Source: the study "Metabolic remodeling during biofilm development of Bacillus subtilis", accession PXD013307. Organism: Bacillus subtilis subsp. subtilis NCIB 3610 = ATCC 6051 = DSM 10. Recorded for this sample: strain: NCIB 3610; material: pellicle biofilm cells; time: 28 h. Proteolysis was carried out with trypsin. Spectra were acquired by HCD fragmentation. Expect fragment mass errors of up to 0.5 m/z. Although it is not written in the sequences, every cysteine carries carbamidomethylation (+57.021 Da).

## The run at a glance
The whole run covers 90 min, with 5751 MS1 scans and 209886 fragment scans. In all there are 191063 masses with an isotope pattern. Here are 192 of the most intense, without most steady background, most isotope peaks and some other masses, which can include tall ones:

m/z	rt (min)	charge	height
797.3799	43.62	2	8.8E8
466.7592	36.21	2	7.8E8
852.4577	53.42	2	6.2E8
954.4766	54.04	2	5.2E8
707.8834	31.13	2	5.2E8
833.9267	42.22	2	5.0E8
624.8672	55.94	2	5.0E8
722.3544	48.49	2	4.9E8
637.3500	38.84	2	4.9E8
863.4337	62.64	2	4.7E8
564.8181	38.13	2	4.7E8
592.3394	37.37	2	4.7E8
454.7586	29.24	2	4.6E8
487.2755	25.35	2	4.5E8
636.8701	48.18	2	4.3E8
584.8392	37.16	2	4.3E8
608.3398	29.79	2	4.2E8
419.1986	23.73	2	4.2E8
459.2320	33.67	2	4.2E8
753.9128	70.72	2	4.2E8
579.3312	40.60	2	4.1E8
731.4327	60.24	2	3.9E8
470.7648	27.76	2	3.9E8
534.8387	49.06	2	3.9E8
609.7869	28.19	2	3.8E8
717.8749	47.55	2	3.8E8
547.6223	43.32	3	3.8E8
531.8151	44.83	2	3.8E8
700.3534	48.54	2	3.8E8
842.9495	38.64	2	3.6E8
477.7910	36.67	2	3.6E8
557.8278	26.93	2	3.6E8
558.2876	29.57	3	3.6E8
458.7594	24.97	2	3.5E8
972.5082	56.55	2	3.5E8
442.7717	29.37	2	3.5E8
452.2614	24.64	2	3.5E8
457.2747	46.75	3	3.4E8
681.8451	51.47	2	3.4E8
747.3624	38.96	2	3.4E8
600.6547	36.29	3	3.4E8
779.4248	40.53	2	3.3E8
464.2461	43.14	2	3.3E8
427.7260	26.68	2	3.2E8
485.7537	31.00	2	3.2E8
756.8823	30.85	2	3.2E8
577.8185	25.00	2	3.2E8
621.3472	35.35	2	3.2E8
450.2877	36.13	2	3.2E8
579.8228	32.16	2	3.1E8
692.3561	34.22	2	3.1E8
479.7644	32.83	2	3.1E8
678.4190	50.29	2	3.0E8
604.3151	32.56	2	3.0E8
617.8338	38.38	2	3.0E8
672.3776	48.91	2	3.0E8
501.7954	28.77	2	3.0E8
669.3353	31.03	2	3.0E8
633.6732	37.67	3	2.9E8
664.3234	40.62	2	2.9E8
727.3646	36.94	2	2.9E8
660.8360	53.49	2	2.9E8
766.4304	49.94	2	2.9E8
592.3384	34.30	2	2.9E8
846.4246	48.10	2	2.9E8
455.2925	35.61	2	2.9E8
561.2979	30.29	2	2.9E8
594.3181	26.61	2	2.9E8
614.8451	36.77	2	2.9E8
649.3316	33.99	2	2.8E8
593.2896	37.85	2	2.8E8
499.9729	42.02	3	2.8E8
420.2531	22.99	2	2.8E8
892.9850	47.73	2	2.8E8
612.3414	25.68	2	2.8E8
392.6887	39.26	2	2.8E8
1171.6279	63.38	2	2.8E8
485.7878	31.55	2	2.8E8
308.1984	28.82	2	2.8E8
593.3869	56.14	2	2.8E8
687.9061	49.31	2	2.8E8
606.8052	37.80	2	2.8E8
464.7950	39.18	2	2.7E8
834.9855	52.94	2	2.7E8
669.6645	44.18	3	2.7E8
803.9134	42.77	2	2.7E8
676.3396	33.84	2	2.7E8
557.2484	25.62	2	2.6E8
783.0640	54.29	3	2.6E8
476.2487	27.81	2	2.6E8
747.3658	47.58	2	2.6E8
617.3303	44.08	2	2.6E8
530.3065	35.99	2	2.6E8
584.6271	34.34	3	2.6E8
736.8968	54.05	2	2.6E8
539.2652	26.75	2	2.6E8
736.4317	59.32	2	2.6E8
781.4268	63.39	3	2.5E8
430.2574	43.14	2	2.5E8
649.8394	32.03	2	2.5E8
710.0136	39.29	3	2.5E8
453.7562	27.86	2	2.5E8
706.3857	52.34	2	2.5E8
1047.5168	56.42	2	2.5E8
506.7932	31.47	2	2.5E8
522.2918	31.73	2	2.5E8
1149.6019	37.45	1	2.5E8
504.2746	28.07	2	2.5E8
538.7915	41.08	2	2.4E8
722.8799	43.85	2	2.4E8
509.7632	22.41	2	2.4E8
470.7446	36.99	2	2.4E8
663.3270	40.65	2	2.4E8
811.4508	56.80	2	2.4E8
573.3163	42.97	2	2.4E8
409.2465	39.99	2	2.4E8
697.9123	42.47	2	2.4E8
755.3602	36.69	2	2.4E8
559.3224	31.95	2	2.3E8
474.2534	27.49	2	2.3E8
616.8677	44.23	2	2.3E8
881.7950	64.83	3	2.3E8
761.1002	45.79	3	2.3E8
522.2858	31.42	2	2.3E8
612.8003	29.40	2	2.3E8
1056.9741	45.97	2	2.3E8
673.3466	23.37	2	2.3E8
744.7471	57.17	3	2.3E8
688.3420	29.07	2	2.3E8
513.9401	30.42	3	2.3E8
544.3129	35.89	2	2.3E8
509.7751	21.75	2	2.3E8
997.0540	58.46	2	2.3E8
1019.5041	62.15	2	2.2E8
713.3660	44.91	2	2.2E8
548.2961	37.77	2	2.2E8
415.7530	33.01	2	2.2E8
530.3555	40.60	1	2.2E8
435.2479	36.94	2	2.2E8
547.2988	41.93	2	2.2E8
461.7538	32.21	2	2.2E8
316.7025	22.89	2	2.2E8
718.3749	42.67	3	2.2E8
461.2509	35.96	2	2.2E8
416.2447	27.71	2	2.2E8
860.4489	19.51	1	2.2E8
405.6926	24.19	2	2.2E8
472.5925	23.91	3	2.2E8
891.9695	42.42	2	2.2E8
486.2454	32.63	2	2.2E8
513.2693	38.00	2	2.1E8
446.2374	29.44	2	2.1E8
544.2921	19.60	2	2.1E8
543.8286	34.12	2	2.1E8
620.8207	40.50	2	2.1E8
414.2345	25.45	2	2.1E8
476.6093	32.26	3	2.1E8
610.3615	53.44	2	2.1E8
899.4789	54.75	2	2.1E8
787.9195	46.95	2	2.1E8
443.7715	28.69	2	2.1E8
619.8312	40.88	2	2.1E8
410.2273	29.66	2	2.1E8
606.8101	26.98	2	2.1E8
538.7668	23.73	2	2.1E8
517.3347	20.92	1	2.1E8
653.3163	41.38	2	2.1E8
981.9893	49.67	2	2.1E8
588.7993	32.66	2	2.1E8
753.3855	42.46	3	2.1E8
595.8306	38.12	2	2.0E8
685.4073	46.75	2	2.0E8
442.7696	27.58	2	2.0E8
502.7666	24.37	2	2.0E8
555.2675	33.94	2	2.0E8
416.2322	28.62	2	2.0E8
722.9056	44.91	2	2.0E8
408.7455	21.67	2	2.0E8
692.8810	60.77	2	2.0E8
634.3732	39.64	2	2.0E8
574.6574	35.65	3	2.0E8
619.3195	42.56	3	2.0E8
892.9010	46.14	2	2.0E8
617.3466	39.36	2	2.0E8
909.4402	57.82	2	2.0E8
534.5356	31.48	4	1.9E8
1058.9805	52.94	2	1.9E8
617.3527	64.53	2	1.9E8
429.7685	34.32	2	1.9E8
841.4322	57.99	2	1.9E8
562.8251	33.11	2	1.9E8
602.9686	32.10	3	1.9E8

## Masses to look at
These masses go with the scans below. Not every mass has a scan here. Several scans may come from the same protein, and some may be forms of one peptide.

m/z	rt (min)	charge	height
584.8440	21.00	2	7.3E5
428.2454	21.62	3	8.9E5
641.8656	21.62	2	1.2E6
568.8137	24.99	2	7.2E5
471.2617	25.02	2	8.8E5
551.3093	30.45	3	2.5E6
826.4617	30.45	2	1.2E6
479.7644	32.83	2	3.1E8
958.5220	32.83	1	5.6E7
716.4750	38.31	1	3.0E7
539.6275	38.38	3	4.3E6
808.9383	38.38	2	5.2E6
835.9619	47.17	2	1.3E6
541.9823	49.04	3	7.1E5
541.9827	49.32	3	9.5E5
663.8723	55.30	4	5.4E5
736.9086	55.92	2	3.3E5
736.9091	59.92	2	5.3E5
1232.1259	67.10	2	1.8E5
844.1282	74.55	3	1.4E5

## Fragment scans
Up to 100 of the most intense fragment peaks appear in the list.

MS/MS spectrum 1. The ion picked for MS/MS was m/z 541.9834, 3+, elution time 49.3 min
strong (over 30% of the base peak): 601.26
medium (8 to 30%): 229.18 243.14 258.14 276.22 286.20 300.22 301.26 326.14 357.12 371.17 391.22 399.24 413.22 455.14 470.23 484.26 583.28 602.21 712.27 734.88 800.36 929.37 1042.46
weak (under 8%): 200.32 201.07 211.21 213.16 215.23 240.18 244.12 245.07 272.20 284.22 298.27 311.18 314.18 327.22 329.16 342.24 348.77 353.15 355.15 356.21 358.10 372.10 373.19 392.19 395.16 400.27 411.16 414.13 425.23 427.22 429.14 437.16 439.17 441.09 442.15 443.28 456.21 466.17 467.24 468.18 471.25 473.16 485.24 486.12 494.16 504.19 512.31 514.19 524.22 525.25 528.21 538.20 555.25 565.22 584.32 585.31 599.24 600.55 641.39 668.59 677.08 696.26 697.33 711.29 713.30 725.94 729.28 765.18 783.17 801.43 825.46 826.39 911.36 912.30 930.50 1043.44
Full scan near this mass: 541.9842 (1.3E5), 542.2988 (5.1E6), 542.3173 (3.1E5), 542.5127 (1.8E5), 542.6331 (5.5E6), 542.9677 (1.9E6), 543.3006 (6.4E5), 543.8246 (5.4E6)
Assignments: none
Best match: no reliable match

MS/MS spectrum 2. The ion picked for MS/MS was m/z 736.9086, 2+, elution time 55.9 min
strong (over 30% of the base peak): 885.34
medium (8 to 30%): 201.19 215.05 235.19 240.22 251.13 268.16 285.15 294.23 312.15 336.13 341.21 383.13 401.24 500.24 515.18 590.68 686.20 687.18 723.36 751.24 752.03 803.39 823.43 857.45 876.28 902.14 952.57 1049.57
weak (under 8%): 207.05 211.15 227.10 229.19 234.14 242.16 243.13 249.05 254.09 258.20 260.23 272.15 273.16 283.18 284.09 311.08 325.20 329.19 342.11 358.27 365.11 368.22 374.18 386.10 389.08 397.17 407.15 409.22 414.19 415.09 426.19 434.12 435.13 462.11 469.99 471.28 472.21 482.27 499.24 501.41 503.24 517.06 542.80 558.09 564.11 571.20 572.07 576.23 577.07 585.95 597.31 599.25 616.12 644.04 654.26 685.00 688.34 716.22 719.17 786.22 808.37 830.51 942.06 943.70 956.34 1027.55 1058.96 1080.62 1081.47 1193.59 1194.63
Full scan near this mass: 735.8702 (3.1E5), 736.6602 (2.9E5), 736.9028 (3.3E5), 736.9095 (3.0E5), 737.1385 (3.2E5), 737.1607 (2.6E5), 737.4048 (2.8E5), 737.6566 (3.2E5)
Assignments: y2-H2O at 242.16, y2 at 260.23, y3 at 374.18, b5-H2O at 499.24, b5-NH3 at 500.24, y4 at 503.24, b5 at 517.06, b7 or y6 at 687.18, y8 or b9 at 857.45, b10-H2O at 952.57, y10 at 1027.55
Best match: GMEKAVAVAIENLK - 0.90
From: a variant or close relative of Chaperonin GroEL (groEL, P28598)

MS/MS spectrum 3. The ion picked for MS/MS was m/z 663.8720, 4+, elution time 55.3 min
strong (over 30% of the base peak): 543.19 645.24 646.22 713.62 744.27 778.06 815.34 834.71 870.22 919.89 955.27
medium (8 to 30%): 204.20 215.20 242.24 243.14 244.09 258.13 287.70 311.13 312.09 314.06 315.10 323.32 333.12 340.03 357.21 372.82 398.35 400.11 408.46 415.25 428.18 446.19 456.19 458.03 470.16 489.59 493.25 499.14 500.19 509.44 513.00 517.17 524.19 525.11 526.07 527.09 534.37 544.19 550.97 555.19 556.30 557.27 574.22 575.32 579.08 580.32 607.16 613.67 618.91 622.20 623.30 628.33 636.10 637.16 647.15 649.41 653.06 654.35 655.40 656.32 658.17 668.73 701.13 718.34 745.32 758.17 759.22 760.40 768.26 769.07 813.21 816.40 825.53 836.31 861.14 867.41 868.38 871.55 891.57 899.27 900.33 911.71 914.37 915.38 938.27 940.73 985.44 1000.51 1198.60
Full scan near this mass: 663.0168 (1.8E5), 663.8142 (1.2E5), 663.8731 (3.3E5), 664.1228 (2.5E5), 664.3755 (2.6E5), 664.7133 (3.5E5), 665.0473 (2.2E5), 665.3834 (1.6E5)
Assignments: y2 at 204.20, b5 2+ at 287.70, y3-H2O at 315.10, b6 2+ at 323.32, y3 at 333.12, b7 2+ at 372.82, b4-H2O or y4-H2O at 428.18, y4 or b4 at 446.19, b10 2+ at 493.25, y5 at 543.19, y5 isotope at 544.19, b5 at 574.22, b5 isotope at 575.32, b6 at 645.24, b6 isotope at 646.22, y6-NH3 at 654.35, y12 2+ at 713.62, b7 at 744.27, b7 isotope at 745.32, y13 2+ at 778.06, b8 at 815.34, b8 isotope at 816.40, y14 2+ at 834.71, y15 2+ at 870.22, y8 at 871.55, b16 2+ at 891.57, b9 at 914.37, b9 isotope at 915.38, y16 2+ at 919.89, y17 2+ at 955.27, b10 at 985.44, y9 at 1000.51, y10 at 1198.60
Best match: KGMEQAVAVAIENLK[Butyryl]EISKPIEGK - 0.90
From: Chaperonin GroEL (groEL, P28598)

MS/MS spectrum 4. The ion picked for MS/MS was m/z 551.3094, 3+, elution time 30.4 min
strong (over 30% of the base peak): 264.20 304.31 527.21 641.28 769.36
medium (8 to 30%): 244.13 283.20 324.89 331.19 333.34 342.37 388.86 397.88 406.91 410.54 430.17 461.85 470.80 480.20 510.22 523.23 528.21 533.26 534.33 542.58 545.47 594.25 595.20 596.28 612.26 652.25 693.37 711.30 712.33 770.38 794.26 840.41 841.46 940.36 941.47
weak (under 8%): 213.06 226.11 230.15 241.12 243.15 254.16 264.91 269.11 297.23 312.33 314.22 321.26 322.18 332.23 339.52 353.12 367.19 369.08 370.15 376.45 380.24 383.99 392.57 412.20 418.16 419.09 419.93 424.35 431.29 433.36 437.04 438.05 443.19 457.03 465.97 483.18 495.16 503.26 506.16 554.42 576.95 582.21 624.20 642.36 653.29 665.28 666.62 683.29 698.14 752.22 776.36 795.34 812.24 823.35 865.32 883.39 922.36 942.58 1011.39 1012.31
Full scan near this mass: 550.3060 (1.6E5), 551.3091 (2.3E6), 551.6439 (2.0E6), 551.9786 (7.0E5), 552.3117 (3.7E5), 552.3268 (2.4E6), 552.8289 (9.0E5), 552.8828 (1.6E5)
Assignments: none
Best match: no peptide assigned

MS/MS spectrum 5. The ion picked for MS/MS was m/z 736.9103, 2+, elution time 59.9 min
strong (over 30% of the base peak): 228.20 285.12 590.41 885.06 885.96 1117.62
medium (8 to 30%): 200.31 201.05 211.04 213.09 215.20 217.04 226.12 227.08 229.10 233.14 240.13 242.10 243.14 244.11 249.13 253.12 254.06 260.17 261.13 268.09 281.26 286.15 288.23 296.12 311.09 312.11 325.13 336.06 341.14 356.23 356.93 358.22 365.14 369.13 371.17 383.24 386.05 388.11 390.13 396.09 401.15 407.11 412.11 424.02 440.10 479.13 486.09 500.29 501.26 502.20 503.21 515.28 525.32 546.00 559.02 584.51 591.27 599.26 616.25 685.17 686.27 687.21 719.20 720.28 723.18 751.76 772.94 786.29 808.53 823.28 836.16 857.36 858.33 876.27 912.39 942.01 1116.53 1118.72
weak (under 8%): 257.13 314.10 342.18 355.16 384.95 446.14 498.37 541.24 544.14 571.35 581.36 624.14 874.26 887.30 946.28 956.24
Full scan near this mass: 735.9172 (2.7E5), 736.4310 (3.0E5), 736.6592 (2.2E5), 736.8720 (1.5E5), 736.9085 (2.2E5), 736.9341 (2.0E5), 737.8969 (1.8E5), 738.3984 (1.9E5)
Assignments: y2-H2O at 242.10, y2 at 260.17, y3-H2O at 356.23, b4 at 446.14, b5-NH3 at 500.29, b6-NH3 or y5-NH3 at 599.26, b6 or y5 at 616.25, b8 or y7 at 786.29, b9 or y8 at 857.36
Best match: GMEKAVAVAIENLK - 0.90
From: a variant or close relative of Chaperonin GroEL (groEL, P28598)

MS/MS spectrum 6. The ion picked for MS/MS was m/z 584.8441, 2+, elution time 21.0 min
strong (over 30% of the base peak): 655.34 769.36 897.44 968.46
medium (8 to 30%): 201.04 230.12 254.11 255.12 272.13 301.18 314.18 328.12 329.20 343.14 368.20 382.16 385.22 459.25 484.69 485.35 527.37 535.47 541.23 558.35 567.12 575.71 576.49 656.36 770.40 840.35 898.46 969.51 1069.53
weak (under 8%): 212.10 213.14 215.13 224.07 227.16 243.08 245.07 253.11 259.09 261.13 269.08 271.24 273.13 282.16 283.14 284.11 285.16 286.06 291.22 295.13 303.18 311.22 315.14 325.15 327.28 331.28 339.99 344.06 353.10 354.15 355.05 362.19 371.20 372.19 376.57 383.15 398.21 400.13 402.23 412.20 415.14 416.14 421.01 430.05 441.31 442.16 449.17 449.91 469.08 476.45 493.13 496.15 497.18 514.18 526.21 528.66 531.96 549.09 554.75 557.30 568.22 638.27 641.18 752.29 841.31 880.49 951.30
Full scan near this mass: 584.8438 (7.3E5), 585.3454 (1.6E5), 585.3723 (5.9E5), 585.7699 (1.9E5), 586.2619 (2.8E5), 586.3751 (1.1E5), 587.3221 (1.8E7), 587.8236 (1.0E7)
Assignments: b2 at 201.04, b3-H2O at 254.11, b3 at 272.13, a4 at 301.18, y2 at 303.18, y6 2+ at 328.12, a5 at 372.19, b5-H2O at 382.16, y3-NH3 or y7 2+ at 385.22, b5 at 400.13, y3 at 402.23, y4-NH3 at 442.16, y4 at 459.25, y10 2+ at 484.69, b6-H2O at 496.15, b6-NH3 at 497.18, b6 at 514.18, y11 2+ at 535.47, y5-NH3 at 541.23, y5 at 558.35, precursor-H2O 2+ at 575.71, y6-NH3 at 638.27, y6 at 655.34, y6 isotope at 656.36, y7 at 769.36, y7 isotope at 770.40, y8 at 840.35, y8 isotope at 841.31, y9 at 897.44, y9 isotope at 898.46, y10 at 968.46, y10 isotope at 969.51, y11 at 1069.53
Best match: VTAGANPVGVRK - 0.99
From: Chaperonin GroEL (groEL, P28598)

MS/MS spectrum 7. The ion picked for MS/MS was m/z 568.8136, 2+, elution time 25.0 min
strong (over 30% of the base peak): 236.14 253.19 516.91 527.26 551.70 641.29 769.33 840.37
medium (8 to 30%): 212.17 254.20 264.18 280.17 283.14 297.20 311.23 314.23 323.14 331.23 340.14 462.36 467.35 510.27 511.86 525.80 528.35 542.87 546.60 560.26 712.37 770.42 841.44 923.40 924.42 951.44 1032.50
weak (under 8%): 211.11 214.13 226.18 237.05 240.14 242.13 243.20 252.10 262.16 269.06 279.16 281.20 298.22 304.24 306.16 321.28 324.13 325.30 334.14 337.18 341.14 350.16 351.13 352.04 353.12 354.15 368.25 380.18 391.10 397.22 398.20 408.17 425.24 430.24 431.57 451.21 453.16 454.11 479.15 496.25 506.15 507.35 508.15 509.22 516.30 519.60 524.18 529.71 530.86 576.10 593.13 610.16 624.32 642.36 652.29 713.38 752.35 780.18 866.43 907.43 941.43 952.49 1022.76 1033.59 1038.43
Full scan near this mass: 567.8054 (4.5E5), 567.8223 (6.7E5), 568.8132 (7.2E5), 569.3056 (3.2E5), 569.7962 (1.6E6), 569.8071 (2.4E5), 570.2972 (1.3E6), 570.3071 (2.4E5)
Assignments: b2 at 214.13, a3 at 269.06, b3-H2O at 279.16, b3-NH3 at 280.17, b3 at 297.20, y3 at 331.23, a4 at 340.14, b4-H2O at 350.16, b4-NH3 at 351.13, b4 at 368.25, a5 at 397.22, b5-NH3 at 408.17, b5 at 425.24, y4 at 430.24, y10 2+ at 462.36, b6-NH3 at 479.15, b6 at 496.25, y5-H2O at 509.22, y5-NH3 at 510.27, y11 2+ at 511.86, y5 at 527.26, y5 isotope at 528.35, b7 at 610.16, y6-NH3 at 624.32, y6 at 641.29, y6 isotope at 642.36, y7 at 712.37, y7 isotope at 713.38, y8-NH3 at 752.35, y8 at 769.33, y8 isotope at 770.42, y9 at 840.37, y9 isotope at 841.44, y10 at 923.40
Best match: NVT[Dehydrated]AGANPVGVR - 0.90
From: Chaperonin GroEL (groEL, P28598)

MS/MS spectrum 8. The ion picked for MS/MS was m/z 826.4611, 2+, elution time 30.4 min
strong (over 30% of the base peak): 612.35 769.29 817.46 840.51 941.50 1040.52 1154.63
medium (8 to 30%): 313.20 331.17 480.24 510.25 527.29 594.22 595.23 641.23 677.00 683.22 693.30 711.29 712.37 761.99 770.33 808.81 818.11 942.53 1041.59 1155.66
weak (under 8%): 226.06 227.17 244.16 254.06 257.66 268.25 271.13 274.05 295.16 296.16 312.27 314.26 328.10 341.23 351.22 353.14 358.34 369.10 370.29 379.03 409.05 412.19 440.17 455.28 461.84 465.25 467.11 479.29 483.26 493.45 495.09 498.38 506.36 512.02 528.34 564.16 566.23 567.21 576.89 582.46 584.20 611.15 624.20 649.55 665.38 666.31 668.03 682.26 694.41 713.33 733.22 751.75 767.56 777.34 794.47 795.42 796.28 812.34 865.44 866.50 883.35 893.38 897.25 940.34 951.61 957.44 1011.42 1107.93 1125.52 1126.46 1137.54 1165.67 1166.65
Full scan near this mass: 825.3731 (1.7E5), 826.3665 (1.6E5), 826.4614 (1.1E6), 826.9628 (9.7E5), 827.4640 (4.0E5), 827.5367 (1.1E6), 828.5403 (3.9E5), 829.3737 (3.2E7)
Relative to scan 7, this peptide measures about 515.30 Da heavier. Shared peaks include scan 7's y3, y5, y6, y7, y8 and y9. Shifted by that mass: scan 7's b3 to 812.34 (b7 here), b6 to 1011.42 (b10 here), b7 to 1125.52 (b11 here).
Assignments: y2 at 274.05, y3-H2O at 313.20, y3 at 331.17, b4-H2O at 480.24, b4 at 498.38, y5-NH3 at 510.25, y5 at 527.29, y5 isotope at 528.34, b5-H2O at 594.22, b5 at 612.35, y6 at 641.23, y13 2+ at 677.00, b6-H2O at 693.30, b6 at 711.29, y7 at 712.37, y7 isotope at 713.33, y15 2+ at 761.99, y8 at 769.29, y8 isotope at 770.33, b7-H2O at 794.47, b7-NH3 at 795.42, b7 at 812.34, precursor-H2O 2+ at 817.46, y9 at 840.51, b8-H2O at 865.44, y10 at 941.50, y10 isotope at 942.53, b10 at 1011.42, y11 at 1040.52, y11 isotope at 1041.59, b11 at 1125.52, b11 isotope at 1126.46, y12-NH3 at 1137.54, y12 at 1154.63, y12 isotope at 1155.66
Best match: EGLK[Butyryl]NVTAGANPVGVR - 0.90
From: Chaperonin GroEL (groEL, P28598)

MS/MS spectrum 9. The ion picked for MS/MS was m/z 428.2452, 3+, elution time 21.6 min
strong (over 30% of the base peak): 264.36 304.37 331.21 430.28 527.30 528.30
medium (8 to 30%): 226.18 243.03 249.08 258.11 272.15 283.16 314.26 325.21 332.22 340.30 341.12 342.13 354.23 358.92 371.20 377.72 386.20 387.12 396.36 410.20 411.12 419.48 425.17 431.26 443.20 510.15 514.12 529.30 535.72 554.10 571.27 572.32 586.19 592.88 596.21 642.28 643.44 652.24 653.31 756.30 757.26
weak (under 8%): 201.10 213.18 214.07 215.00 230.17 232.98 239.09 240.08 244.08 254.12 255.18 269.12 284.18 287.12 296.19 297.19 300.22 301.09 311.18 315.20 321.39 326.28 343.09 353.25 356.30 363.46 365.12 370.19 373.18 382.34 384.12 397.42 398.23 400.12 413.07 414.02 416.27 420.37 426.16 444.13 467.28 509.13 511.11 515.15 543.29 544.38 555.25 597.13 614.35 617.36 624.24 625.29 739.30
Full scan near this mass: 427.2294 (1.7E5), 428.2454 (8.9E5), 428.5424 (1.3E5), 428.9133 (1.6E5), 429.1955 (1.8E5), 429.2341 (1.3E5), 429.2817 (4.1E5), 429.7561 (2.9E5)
Compared with scan 7, the neutral mass is about 146.10 Da heavier. Recurring here: that scan's y3, y4 and y5. Moved by the same mass: that scan's b3 to 443.20 (b4 here), b5 to 571.27 (b6 here), b6 to 642.28 (b7 here), b7 to 756.30 (b8 here).
Assignments: b2 at 243.03, y5 2+ at 264.36, y3 at 331.21, b3 at 342.13, b4-H2O at 425.17, y4 at 430.28, y4 isotope at 431.26, b4 at 443.20, y5 at 527.30, y5 isotope at 528.30, b6 at 571.27, b6 isotope at 572.32, b7 at 642.28, b8 at 756.30
Best match: KNVTAGANPVGVR - 0.99
From: Chaperonin GroEL (groEL, P28598)

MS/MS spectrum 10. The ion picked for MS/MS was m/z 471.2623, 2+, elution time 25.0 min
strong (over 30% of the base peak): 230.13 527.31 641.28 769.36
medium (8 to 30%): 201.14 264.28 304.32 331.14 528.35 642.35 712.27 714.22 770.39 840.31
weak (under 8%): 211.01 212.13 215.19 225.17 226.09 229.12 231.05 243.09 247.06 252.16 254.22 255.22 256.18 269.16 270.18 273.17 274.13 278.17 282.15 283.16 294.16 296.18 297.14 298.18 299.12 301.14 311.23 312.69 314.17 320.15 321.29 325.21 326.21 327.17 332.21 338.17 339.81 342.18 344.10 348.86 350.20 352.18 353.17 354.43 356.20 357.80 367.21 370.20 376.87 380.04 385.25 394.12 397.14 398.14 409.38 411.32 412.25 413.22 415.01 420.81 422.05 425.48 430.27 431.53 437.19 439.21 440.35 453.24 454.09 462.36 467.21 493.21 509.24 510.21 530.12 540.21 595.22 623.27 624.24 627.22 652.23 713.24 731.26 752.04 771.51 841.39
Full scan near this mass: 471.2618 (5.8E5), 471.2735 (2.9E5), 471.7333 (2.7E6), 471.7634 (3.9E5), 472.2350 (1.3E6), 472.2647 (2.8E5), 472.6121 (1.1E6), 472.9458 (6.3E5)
Relative to scan 9, the neutral mass is about 341.20 Da lighter. Shared peaks include that scan's y3, y4, y5 and y5 2+. Shifted by that mass: that scan's b6 to 230.13 (b3 here), b7 to 301.14 (b4 here), b8 to 415.01 (b5 here).
Assignments: b3-H2O at 212.13, b3 at 230.13, y5 2+ at 264.28, a4 at 273.17, b4-H2O at 283.16, b4 at 301.14, y3-NH3 at 314.17, y3 at 331.14, b5-H2O at 397.14, b5-NH3 at 398.14, b5 at 415.01, y4 at 430.27, y5-NH3 at 510.21, y5 at 527.31, y5 isotope at 528.35, y6-NH3 at 624.24, y6 at 641.28, y6 isotope at 642.35, y7 at 712.27, y7 isotope at 713.24, y8 at 769.36, y8 isotope at 770.39, y9 at 840.31, y9 isotope at 841.39
Best match: TAGANPVGVR - 0.99
From: Chaperonin GroEL (groEL, P28598)

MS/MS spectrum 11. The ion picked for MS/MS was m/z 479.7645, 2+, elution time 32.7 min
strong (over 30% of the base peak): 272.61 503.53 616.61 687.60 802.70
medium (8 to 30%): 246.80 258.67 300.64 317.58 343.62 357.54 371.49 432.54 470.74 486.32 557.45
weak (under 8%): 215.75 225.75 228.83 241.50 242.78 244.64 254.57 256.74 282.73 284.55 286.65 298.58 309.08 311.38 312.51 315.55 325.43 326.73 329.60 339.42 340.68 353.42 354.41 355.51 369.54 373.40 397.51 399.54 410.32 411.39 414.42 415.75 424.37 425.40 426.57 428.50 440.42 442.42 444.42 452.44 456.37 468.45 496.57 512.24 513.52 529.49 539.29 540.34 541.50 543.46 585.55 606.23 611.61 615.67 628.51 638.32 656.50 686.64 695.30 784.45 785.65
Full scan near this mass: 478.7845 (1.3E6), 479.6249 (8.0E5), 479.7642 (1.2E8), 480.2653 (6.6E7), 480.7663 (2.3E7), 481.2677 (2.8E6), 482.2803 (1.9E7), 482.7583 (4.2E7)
Assignments: b3 at 272.61, a4 at 315.55, y3 at 317.58, b4 at 343.62, y4-H2O at 414.42, a5 at 428.50, y4 at 432.54, y5 at 503.53, y6 at 616.61, y7 at 687.60, y8 at 802.70
Best match: GVDALADAVK - 0.99
From: Chaperonin GroEL (groEL, P28598)

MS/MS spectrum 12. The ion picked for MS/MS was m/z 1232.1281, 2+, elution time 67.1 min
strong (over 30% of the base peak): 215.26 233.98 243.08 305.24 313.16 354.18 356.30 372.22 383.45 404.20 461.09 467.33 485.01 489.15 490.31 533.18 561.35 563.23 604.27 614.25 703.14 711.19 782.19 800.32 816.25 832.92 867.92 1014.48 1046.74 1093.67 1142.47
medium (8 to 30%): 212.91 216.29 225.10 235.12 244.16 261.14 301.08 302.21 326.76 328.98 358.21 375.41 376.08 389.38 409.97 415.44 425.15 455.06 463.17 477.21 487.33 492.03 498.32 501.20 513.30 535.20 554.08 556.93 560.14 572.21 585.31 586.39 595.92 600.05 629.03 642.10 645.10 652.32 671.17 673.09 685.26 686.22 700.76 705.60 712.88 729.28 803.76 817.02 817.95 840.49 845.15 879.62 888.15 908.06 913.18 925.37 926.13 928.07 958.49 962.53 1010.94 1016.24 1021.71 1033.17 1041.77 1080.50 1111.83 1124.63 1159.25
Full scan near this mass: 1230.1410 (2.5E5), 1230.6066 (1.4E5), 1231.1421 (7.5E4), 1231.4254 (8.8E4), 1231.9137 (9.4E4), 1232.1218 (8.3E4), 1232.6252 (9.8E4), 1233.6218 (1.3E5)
Assignments: b2-H2O at 225.10, y2 at 233.98, b2 at 243.08, y3 at 305.24, b3 at 372.22, y4 at 404.20, b4 at 485.01, y5 at 533.18, y6 at 604.27, b5 at 614.25, y7-H2O or y13-H2O 2+ at 685.26, y7-NH3 at 686.22, y7 at 703.14, b6-H2O at 711.19, b6 at 729.28, b7-H2O at 782.19, b7 at 800.32, y8 at 816.25, y16 2+ at 867.92, y17 2+ at 925.37, y9 at 1014.48, y19 2+ at 1046.74, y11 at 1142.47
Best match: EIELEDAFENMGAK[Butyryl]LVAEVASK - 0.90
From: Chaperonin GroEL (groEL, P28598)

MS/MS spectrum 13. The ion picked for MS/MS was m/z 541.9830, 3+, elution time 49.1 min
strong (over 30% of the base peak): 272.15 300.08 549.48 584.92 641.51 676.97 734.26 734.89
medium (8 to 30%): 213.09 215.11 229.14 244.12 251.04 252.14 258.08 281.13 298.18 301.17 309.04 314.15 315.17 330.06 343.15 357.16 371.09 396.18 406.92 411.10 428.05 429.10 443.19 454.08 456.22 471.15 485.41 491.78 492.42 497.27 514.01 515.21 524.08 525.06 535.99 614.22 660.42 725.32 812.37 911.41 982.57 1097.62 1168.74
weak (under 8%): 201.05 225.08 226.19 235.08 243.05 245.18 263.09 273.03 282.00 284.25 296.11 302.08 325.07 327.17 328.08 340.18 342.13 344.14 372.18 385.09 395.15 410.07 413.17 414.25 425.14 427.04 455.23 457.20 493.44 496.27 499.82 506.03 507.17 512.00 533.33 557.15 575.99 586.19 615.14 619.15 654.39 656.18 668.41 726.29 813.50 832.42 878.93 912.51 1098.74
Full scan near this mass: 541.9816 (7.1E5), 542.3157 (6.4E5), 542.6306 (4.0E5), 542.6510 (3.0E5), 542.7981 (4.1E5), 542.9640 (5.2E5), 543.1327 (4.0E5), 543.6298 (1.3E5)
Assignments: none
Best match: unknown

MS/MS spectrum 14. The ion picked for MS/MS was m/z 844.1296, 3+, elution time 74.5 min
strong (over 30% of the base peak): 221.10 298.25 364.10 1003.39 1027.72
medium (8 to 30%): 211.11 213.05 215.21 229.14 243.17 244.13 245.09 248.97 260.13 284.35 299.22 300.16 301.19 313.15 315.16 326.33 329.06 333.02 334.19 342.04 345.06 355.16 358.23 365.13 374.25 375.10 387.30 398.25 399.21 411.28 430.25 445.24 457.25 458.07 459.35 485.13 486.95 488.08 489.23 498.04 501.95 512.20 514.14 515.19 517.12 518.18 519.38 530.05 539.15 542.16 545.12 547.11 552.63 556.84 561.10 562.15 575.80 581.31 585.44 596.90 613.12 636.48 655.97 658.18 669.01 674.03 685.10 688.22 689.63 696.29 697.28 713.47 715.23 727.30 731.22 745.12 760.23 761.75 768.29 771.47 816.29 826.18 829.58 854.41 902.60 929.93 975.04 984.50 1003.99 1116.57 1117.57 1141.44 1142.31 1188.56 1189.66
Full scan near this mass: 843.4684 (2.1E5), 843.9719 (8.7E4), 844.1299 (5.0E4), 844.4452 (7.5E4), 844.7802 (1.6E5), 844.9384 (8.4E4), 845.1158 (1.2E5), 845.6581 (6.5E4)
Assignments: y2 at 260.13, y3 at 375.10, y5 at 545.12, y6 or b13 2+ at 658.18, b7 at 760.23, y9 at 1003.39, y10 at 1116.57
Best match: AM[Oxidation]LEDIAVLTGGKVITEDLGLDLK - 0.85
From: a variant or close relative of Chaperonin GroEL (groEL, P28598)

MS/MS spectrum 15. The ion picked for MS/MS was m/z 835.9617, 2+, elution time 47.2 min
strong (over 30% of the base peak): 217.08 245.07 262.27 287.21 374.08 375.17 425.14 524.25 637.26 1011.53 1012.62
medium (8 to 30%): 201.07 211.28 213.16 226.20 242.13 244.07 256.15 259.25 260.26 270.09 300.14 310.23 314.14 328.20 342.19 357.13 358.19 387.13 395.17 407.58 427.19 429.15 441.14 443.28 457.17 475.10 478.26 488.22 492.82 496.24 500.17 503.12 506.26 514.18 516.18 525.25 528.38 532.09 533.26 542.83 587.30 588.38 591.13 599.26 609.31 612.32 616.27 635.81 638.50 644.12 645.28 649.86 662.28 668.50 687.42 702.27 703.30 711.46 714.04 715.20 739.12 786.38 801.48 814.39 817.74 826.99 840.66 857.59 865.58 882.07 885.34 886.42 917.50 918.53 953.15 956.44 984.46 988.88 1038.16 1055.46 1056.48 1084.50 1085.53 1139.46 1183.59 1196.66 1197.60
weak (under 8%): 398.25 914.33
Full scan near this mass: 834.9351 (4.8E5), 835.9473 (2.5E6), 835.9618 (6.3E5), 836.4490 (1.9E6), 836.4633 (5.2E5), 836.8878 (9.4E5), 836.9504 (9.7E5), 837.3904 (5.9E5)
Assignments: y2-H2O at 242.13, b2 at 256.15, y2 at 260.26, y3 at 374.08, b3 at 387.13, a4 at 488.22, y4 at 503.12, b4 at 516.18, y5 or a5 at 616.27, b5 at 644.12, y6 at 687.42, b6 at 715.20, y7 at 786.38, b7 at 814.39, precursor-H2O 2+ at 826.99, y8 at 857.59, b8 at 885.34, b8 isotope at 886.42, y9 at 956.44, b9 at 984.46, b10 at 1055.46, b10 isotope at 1056.48
Best match: K[Butyryl]GMEQAVAVAIENLK - 0.30
From: Chaperonin GroEL (groEL, P28598), if the peptide is right

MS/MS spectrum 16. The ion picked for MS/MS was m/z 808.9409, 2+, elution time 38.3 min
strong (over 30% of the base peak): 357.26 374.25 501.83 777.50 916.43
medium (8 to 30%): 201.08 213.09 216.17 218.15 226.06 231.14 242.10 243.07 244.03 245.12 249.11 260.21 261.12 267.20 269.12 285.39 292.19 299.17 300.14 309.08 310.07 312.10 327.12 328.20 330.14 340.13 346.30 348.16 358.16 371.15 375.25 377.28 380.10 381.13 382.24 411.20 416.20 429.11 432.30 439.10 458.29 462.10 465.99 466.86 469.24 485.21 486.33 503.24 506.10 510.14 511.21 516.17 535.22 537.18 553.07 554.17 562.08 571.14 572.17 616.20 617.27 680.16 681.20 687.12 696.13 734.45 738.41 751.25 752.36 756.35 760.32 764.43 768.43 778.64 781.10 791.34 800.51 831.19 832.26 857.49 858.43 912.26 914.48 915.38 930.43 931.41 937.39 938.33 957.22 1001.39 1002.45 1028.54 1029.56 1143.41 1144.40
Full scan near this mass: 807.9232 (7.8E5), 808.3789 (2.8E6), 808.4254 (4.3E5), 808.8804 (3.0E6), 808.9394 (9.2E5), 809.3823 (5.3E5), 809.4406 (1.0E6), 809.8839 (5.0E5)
Assignments: y2 at 260.21, y3-NH3 at 357.26, y3 at 374.25, b4 at 462.10, y4-H2O at 485.21, y4 at 503.24, b7 at 760.32, y7-H2O at 768.43, y8 at 857.49, b9 at 930.43, b10 at 1001.39
Best match: KGM[Oxidation]EQAVAVAIENLK - 0.99
From: Chaperonin GroEL (groEL, P28598)

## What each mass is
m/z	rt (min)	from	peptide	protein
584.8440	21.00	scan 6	VTAGANPVGVRK	groEL
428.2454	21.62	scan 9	KNVTAGANPVGVR	groEL
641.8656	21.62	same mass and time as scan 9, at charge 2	KNVTAGANPVGVR	groEL
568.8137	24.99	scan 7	NVT[Dehydrated]AGANPVGVR	groEL
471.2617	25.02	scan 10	TAGANPVGVR	groEL
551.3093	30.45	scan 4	unknown	-
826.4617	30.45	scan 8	EGLK[Butyryl]NVTAGANPVGVR	groEL
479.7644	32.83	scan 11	GVDALADAVK	groEL
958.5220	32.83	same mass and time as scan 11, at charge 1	GVDALADAVK	groEL
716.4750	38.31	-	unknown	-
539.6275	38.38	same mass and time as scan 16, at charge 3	KGM[Oxidation]EQAVAVAIENLK	groEL
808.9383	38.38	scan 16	KGM[Oxidation]EQAVAVAIENLK	groEL
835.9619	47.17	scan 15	K[Butyryl]GMEQAVAVAIENLK (only a guess)	groEL, if the peptide is right
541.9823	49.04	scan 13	unknown	-
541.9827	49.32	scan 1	unknown	-
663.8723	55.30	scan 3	KGMEQAVAVAIENLK[Butyryl]EISKPIEGK	groEL
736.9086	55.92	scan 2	GMEKAVAVAIENLK	a variant or close relative of groEL
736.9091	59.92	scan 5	GMEKAVAVAIENLK	a variant or close relative of groEL
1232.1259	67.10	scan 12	EIELEDAFENMGAK[Butyryl]LVAEVASK	groEL
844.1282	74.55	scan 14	AM[Oxidation]LEDIAVLTGGKVITEDLGLDLK	a variant or close relative of groEL

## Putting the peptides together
- Scans 2, 3, 5, 6, 7, 8, 9, 10, 11, 12, 14 and 16: 11 peptides of Chaperonin GroEL (groEL, P28598) or of its close relatives. Scan 15 may belong here too.